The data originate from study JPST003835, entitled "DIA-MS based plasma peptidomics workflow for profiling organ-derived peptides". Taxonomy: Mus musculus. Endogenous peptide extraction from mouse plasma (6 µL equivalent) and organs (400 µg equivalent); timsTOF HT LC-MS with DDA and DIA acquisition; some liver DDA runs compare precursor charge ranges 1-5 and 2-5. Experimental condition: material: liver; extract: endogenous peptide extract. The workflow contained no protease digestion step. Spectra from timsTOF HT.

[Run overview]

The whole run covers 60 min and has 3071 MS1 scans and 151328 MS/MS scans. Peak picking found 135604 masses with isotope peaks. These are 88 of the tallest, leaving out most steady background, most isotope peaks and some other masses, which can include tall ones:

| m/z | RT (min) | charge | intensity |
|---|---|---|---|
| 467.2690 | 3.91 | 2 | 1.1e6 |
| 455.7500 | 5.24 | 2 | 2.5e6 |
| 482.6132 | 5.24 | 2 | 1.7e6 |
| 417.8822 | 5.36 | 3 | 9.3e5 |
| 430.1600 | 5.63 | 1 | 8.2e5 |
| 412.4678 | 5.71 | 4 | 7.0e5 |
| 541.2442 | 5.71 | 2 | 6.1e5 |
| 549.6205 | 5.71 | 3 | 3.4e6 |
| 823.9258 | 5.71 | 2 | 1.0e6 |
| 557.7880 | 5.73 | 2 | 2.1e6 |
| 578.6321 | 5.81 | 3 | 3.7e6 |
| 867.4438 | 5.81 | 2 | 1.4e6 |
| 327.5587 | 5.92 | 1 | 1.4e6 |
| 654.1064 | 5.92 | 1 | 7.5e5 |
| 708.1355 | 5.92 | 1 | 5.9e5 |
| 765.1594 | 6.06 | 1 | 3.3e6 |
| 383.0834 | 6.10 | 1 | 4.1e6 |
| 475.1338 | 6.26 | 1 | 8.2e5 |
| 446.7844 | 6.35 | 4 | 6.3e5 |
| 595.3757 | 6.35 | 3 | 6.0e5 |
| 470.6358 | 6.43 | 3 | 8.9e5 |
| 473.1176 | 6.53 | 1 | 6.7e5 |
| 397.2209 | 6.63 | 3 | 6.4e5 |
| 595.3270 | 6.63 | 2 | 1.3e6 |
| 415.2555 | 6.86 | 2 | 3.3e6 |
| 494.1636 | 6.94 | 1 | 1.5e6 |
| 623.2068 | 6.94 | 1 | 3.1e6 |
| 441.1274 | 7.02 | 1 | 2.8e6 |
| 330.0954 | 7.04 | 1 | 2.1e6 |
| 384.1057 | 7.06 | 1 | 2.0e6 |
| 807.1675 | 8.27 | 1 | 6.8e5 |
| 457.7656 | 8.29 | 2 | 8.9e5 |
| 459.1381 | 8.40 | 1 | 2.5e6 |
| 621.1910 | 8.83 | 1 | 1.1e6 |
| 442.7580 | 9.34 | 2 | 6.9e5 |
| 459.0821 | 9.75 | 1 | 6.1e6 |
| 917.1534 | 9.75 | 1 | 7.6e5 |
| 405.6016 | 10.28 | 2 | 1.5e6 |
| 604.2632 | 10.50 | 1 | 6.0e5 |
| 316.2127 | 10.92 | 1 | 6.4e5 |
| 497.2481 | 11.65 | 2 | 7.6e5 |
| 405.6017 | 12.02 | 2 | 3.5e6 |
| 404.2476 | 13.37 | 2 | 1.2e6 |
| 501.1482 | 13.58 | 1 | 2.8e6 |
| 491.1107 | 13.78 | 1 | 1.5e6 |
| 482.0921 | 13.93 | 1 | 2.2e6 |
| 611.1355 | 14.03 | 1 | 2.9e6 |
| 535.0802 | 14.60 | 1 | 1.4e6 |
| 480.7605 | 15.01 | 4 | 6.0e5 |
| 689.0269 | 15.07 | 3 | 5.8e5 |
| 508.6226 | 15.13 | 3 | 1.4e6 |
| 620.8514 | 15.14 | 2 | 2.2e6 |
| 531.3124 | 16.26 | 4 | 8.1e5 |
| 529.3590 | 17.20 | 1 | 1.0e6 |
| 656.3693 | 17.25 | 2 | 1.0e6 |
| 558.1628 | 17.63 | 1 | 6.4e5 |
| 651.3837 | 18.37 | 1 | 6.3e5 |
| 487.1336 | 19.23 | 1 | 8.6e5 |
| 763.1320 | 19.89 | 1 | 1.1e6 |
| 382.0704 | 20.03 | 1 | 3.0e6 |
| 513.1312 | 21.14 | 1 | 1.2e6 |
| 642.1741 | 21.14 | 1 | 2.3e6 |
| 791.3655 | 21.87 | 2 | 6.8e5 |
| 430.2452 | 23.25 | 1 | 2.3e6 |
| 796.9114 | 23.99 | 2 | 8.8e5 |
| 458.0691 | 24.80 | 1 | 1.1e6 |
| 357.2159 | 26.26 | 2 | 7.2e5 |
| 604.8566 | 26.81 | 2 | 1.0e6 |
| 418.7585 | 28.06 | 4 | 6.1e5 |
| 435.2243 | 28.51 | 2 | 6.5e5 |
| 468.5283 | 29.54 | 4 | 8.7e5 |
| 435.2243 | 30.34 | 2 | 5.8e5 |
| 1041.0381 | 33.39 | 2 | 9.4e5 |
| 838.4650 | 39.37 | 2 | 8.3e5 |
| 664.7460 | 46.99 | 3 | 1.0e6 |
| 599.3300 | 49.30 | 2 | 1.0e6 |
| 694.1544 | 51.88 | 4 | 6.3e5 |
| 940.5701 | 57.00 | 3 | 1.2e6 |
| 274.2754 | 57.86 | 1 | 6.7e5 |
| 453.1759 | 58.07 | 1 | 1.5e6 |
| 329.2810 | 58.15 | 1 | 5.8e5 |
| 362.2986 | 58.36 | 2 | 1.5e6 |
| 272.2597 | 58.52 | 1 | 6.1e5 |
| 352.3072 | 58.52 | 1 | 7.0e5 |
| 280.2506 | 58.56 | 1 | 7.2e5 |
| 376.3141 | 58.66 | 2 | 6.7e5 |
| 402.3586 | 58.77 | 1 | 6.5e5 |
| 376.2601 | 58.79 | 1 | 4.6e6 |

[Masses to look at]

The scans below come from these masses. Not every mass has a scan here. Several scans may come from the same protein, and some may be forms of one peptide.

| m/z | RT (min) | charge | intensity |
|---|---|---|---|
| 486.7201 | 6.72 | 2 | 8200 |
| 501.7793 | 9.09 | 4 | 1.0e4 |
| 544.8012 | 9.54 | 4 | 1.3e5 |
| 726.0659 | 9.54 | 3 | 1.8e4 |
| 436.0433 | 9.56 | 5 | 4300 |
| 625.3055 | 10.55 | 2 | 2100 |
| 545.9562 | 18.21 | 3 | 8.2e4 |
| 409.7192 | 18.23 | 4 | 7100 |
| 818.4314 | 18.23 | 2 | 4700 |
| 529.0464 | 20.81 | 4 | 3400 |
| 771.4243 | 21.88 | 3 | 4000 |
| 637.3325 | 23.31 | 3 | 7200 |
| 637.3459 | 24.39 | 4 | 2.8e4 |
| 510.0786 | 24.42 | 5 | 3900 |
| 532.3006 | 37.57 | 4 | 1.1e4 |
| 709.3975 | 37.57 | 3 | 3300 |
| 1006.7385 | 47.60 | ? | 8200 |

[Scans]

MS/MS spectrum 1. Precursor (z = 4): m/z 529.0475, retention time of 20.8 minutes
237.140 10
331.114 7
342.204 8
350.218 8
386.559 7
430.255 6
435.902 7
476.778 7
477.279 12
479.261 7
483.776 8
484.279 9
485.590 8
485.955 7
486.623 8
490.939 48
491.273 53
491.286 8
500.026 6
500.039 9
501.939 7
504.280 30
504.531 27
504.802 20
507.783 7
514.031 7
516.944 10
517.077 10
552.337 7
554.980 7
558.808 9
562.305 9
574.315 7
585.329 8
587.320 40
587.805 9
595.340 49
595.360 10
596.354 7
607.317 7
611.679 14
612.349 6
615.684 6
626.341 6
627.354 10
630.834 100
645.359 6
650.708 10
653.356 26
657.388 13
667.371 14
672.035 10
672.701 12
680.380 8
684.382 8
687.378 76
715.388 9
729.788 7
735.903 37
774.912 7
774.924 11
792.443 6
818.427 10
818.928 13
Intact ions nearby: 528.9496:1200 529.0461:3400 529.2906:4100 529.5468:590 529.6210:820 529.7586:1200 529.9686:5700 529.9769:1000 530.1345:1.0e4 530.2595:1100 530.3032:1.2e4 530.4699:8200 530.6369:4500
First choice: VHLKSPFDPDNKRVKGIY [90%]
Protein: Sarcosine dehydrogenase, mitochondrial (Sardh, Q99LB7)
Marked peaks: y10^2+ 595.340, y13^2+ 774.912, y13^3+ 516.944, y14^2+ 818.427, y16^3+ 626.341, y17^3+ 672.035, y17^4+ 504.280, b3 350.218, b7-NH3 792.443, y17^4+ iso1 504.531, y14^2+ iso1 818.928

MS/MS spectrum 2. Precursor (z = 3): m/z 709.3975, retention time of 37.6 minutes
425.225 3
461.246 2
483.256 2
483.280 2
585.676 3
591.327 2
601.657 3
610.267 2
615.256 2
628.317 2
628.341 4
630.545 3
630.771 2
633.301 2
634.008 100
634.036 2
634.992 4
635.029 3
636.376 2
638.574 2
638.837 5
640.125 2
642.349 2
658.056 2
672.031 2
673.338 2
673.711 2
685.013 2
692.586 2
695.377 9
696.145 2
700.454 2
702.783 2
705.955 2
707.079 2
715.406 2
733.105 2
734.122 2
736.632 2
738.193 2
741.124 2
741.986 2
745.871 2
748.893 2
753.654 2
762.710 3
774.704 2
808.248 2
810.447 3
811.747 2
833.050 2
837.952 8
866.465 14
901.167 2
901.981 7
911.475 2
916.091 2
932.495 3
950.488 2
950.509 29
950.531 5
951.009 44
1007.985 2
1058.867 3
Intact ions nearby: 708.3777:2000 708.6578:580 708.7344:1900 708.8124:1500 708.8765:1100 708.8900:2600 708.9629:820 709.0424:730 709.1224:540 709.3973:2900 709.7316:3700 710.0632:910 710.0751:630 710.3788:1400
First choice: LLPAGWVLSHLESYKKRE [90%]
Protein: Cytochrome c oxidase subunit 8A, mitochondrial (Cox8a, Q64445)
Marked peaks: y6 810.447, y10^2+ 638.837, y11^2+ 695.377, y13^2+ 837.952, y14^2+ 866.465, y15^2+ 901.981, y15^3+ 601.657, y16^2+ 950.509, y16^3+ 634.008, y7-H2O^2+ 461.246, y16^2+ iso1 951.009

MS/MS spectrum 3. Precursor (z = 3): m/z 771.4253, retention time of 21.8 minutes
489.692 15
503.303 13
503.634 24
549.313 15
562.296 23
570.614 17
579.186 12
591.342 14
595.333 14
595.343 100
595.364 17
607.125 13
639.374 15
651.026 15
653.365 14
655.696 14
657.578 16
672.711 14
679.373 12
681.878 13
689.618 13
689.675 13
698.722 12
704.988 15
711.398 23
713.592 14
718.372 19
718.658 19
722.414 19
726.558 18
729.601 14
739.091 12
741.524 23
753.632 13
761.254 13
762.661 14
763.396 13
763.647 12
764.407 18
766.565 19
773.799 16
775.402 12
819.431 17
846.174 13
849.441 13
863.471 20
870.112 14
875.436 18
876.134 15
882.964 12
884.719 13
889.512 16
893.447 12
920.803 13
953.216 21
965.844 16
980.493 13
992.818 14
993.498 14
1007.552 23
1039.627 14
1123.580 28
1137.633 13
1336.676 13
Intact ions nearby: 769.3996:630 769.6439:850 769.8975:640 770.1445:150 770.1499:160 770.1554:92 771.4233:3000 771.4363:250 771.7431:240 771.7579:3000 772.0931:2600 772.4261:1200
First choice: AQVHLKSPFDPDNKRVKGIY [60%]; else none of these [40%]
Protein: Sarcosine dehydrogenase, mitochondrial (Sardh, Q99LB7), if the peptide is right
Marked peaks: y10^2+ 595.333, y17^2+ 1007.552, b5 549.313, b10 1123.580, b10^2+ 562.296

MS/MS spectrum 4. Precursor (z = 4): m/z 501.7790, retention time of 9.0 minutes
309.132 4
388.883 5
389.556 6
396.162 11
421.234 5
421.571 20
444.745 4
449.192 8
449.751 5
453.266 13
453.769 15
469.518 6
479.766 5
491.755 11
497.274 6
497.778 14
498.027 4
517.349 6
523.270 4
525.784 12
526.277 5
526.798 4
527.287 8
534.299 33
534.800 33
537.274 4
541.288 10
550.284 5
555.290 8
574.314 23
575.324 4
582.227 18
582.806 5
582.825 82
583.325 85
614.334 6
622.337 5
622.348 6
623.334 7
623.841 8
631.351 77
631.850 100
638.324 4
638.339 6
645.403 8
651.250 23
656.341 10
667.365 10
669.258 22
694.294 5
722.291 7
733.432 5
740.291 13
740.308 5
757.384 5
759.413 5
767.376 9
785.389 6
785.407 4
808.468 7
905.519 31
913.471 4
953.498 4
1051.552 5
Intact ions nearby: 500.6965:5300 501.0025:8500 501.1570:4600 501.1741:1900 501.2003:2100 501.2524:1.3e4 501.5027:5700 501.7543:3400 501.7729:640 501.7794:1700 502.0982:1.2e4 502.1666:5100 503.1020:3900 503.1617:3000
First choice: EARPTTEKSVPYQRTLK [99%]
Protein: Sarcosine dehydrogenase, mitochondrial (Sardh, Q99LB7)
Marked peaks: y4 517.349, y5 645.403, y6 808.468, y7 905.519, y7^2+ 453.266, y16^4+ 469.518, b5 555.290, b6 656.341, b7 785.389, b8 913.471, b10^2+ 550.284, y7-NH3^2+ 444.745, b5-H2O 537.274, b6-H2O 638.324, b7-H2O 767.376, b9-H2O^2+ 491.755, b10-H2O^2+ 541.288, a7 757.384, p-H2O^4+ 497.274
Likely interfering peptide: HGNSADSAPPPGRHGQLFR, 4+, precursor 501.00. Ions: b3 309.132, b4 396.162, b6 582.227, b7 669.258

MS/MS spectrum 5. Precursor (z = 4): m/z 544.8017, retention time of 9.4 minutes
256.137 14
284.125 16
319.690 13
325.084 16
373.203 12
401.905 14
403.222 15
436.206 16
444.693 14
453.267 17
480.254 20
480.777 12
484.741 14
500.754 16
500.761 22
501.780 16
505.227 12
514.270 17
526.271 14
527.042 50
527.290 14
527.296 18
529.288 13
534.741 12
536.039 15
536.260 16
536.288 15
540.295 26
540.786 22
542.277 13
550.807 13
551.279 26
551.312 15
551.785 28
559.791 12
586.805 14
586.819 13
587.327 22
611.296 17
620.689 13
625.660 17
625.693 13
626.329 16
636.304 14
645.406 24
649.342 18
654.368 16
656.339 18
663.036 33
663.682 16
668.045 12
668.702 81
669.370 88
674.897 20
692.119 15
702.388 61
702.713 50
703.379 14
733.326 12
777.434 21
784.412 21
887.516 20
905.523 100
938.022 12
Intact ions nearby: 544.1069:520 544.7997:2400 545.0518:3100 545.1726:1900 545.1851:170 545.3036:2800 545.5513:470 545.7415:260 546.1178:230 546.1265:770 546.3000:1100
Compared with scan 4, the neutral mass is about 172.09 Da heavier. Shared peaks include that scan's y5, y7 and y7^2+.
First choice: ATEARPTTEKSVPYQRTLK [90%]
Protein: Sarcosine dehydrogenase, mitochondrial (Sardh, Q99LB7)
Marked peaks: y5 645.406, y7 905.523, y7^2+ 453.267, y11^2+ 674.897, y16^2+ 938.022, y16^3+ 625.693, y17^3+ 668.702, y17^4+ 501.780, y18^3+ 702.388, y18^4+ 527.042, b6 626.329, b11^2+ 586.805, y7-H2O 887.516, b3-H2O 284.125, b5-H2O^2+ 256.137, p-H2O^4+ 540.295, y18^4+ iso1 527.290, y18^4+ iso1 527.296

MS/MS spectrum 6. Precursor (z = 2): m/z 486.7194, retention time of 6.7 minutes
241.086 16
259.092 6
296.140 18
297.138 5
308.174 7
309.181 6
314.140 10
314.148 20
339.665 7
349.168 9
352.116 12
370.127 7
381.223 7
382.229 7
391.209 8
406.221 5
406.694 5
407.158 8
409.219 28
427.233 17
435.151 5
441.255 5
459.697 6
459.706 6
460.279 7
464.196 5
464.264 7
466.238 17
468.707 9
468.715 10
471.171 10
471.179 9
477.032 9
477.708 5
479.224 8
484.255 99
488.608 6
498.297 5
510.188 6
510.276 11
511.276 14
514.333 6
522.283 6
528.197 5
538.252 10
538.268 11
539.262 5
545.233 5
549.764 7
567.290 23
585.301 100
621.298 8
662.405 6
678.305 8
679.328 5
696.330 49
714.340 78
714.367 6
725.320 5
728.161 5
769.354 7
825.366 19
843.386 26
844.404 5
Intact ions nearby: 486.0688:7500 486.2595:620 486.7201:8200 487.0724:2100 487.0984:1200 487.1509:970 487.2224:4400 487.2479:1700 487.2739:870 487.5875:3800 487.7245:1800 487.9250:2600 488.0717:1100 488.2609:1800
First choice: EEETGLHTG [99%]
Protein: Sarcosine dehydrogenase, mitochondrial (Sardh, Q99LB7)
Marked peaks: y3 314.148, y4 427.233, y5 484.255, y6 585.301, y7 714.340, y8 843.386, b2 259.092, y3-H2O 296.140, y4-H2O 409.219, y5-H2O 466.238, y6-H2O 567.290, y7-H2O 696.330, y8-H2O 825.366, b2-H2O 241.086, b3-H2O 370.127, b4-H2O 471.171, b5-H2O 528.197, p-H2O^2+ 477.708, int. GLH 308.174

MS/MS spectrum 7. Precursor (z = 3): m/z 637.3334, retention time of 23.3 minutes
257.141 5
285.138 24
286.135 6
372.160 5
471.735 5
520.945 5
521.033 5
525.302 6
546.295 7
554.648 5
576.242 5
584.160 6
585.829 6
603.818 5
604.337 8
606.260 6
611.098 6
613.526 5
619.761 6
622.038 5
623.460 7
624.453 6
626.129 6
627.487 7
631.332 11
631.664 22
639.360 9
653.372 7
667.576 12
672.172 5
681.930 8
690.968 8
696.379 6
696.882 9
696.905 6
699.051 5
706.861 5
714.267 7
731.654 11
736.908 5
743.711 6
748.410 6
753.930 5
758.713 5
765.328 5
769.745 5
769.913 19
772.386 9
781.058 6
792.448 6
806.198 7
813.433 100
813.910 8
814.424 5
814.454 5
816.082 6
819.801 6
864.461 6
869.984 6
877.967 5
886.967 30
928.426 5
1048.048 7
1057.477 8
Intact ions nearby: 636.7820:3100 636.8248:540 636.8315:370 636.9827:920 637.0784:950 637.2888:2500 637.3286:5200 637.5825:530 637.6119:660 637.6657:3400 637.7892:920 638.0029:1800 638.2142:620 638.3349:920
First choice: HFSFSVPNGQPRPRNLG [90%]
Protein: Cytochrome P450 2D10 (Cyp2d10, P24456)
Marked peaks: y13^2+ 696.379, y14^2+ 769.913, y15^2+ 813.433, y16^2+ 886.967, b2 285.138, b3 372.160, b5 606.260, y3-NH3 286.135, y7-NH3 792.448, y10-NH3^2+ 546.295, y16-H2O^2+ 877.967, a2 257.141, p-H2O^3+ 631.332, p-NH3^3+ 631.664, y13^2+ iso1 696.882

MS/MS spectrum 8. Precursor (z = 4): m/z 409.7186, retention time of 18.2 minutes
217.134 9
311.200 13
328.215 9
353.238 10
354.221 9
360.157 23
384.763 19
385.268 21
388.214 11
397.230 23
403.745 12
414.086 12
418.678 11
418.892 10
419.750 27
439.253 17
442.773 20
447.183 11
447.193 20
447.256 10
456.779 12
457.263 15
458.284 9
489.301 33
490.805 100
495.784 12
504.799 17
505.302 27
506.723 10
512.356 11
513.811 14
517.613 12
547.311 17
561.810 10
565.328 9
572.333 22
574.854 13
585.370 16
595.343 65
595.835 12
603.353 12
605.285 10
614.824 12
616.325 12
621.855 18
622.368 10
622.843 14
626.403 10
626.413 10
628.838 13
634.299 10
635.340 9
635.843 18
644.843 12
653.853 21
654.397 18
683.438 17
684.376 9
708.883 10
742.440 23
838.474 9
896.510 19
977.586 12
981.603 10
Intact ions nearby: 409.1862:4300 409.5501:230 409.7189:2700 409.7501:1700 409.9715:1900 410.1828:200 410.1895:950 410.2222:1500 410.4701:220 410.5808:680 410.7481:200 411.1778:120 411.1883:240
First choice: SPFDPDNKRVKGIY [60%]; else none of these [40%]
Protein: Sarcosine dehydrogenase, mitochondrial (Sardh, Q99LB7), if the peptide is right
Marked peaks: y8 977.586, y8^2+ 489.301, y10^2+ 595.343, y10^3+ 397.230, b4 447.183

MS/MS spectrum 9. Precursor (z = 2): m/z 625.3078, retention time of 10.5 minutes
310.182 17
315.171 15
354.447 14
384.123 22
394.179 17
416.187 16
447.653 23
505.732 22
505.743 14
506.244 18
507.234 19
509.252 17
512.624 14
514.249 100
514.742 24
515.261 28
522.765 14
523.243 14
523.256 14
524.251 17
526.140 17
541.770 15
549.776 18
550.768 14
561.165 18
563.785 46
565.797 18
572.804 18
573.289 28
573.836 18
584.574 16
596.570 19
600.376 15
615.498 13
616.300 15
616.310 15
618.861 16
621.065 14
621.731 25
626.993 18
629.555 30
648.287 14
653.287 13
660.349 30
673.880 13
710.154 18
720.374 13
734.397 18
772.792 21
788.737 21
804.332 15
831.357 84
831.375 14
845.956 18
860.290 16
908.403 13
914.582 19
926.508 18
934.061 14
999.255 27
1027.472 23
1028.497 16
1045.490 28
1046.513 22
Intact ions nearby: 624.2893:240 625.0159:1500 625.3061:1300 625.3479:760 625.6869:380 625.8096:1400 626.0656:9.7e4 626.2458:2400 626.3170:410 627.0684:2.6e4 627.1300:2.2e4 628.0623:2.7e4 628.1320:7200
First choice: QRGGTESDLTVS [90%]
Protein: Sarcosine dehydrogenase, mitochondrial (Sardh, Q99LB7)
Marked peaks: y9 908.403, b8 831.357, b8^2+ 416.187, b10 1045.490, b10^2+ 523.243, b10-H2O 1027.472, b10-H2O^2+ 514.249, b10-NH3^2+ 514.742, b11-H2O^2+ 563.785, p-H2O^2+ 616.300

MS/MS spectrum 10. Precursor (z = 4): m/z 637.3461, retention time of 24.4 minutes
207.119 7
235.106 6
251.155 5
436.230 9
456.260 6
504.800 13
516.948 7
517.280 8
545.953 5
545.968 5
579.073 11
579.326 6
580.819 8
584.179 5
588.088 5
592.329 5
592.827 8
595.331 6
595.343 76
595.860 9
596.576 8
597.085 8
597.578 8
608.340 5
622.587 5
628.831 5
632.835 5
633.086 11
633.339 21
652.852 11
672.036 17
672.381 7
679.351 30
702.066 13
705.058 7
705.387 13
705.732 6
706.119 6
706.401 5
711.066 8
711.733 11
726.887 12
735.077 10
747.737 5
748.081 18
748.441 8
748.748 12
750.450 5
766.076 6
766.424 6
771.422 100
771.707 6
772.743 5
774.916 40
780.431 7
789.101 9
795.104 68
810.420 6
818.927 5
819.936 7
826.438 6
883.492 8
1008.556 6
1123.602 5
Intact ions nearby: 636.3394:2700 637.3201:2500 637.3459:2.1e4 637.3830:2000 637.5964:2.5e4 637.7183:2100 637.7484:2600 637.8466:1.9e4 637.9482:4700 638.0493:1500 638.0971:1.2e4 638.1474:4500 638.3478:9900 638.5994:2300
Relative to scan 1, the neutral mass is about 433.19 Da heavier. Recurring here: scan 1's y10^2+, y13^2+, y13^3+ and y17^3+.
First choice: YAAQVHLKSPFDPDNKRVKGIY [90%]
Protein: Sarcosine dehydrogenase, mitochondrial (Sardh, Q99LB7)
Marked peaks: y10^2+ 595.343, y11^2+ 652.852, y13^2+ 774.916, y13^3+ 516.948, y14^3+ 545.953, y17^3+ 672.036, y18^3+ 705.058, y19^3+ 747.737, y20^3+ 771.422, y21^3+ 795.104, y21^4+ 596.576, b2 235.106, b8^2+ 456.260, b12^2+ 679.351, b21^3+ 789.101, p-H2O^4+ 632.835, p-NH3^4+ 633.086, int. AQVH 436.230, y13^3+ iso1 517.280, p-NH3^4+ iso1 633.339, y18^3+ iso1 705.387

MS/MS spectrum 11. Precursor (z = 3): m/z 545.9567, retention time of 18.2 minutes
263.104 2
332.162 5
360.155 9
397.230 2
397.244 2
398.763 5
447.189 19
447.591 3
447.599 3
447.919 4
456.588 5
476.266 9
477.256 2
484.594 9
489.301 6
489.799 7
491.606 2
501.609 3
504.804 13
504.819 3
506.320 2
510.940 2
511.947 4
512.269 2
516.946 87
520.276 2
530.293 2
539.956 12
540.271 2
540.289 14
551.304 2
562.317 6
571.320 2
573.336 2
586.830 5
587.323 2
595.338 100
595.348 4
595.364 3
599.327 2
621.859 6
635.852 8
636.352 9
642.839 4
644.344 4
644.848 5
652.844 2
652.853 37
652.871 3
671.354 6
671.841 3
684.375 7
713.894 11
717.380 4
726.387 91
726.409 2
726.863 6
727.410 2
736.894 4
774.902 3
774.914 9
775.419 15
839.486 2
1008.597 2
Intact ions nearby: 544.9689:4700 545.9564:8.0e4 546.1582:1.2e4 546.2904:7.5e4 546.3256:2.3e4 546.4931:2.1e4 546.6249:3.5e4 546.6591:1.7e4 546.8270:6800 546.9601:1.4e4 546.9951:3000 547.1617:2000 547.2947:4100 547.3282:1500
Compared with scan 1, this peptide measures about 477.31 Da lighter. Shared peaks include scan 1's y10^2+, y13^2+ and y13^3+.
First choice: SPFDPDNKRVKGIY [99%]
Protein: Sarcosine dehydrogenase, mitochondrial (Sardh, Q99LB7)
Marked peaks: y8^2+ 489.301, y10^2+ 595.338, y11^2+ 652.853, y12^2+ 726.387, y12^3+ 484.594, y13^2+ 774.914, y13^3+ 516.946, b3 332.162, b4 447.189, b11^2+ 642.839, b12^2+ 671.354, y5-NH3 562.317, y10-NH3^2+ 586.830, y11-NH3^2+ 644.344, y12-H2O^2+ 717.380, p-H2O^3+ 539.956, int. FD 263.104, int. PFD 360.155, y8^2+ iso1 489.799, p-H2O^3+ iso1 540.289, y11-NH3^2+ iso1 644.848, y13^2+ iso1 775.419

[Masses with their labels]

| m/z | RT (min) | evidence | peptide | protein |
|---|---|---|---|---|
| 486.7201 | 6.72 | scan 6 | EEETGLHTG | Sardh |
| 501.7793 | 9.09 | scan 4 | EARPTTEKSVPYQRTLK | Sardh |
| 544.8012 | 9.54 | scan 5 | ATEARPTTEKSVPYQRTLK | Sardh |
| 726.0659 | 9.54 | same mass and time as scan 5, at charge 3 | ATEARPTTEKSVPYQRTLK | Sardh |
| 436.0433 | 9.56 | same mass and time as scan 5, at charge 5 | ATEARPTTEKSVPYQRTLK | Sardh |
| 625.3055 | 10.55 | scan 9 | QRGGTESDLTVS | Sardh |
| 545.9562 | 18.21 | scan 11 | SPFDPDNKRVKGIY | Sardh |
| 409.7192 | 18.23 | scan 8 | SPFDPDNKRVKGIY (uncertain) | Sardh, if the peptide is right |
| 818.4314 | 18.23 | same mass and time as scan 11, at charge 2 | SPFDPDNKRVKGIY | Sardh |
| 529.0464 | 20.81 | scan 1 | VHLKSPFDPDNKRVKGIY | Sardh |
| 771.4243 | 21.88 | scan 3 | AQVHLKSPFDPDNKRVKGIY (uncertain) | Sardh, if the peptide is right |
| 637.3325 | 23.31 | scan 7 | HFSFSVPNGQPRPRNLG | Cyp2d10 |
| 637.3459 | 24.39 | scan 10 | YAAQVHLKSPFDPDNKRVKGIY | Sardh |
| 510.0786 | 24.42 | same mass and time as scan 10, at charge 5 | YAAQVHLKSPFDPDNKRVKGIY | Sardh |
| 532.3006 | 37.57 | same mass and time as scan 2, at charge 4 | LLPAGWVLSHLESYKKRE | Cox8a |
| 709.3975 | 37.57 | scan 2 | LLPAGWVLSHLESYKKRE | Cox8a |
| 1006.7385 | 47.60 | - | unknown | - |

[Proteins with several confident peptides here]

- Scans 1, 4, 5, 6, 9, 10 and 11: 7 peptides of Sarcosine dehydrogenase, mitochondrial (Sardh, Q99LB7). These scans cover residues 29-47, 139-147, 614-625 and 898-919 of its 919 residues. Scans 3 and 8 may belong here too.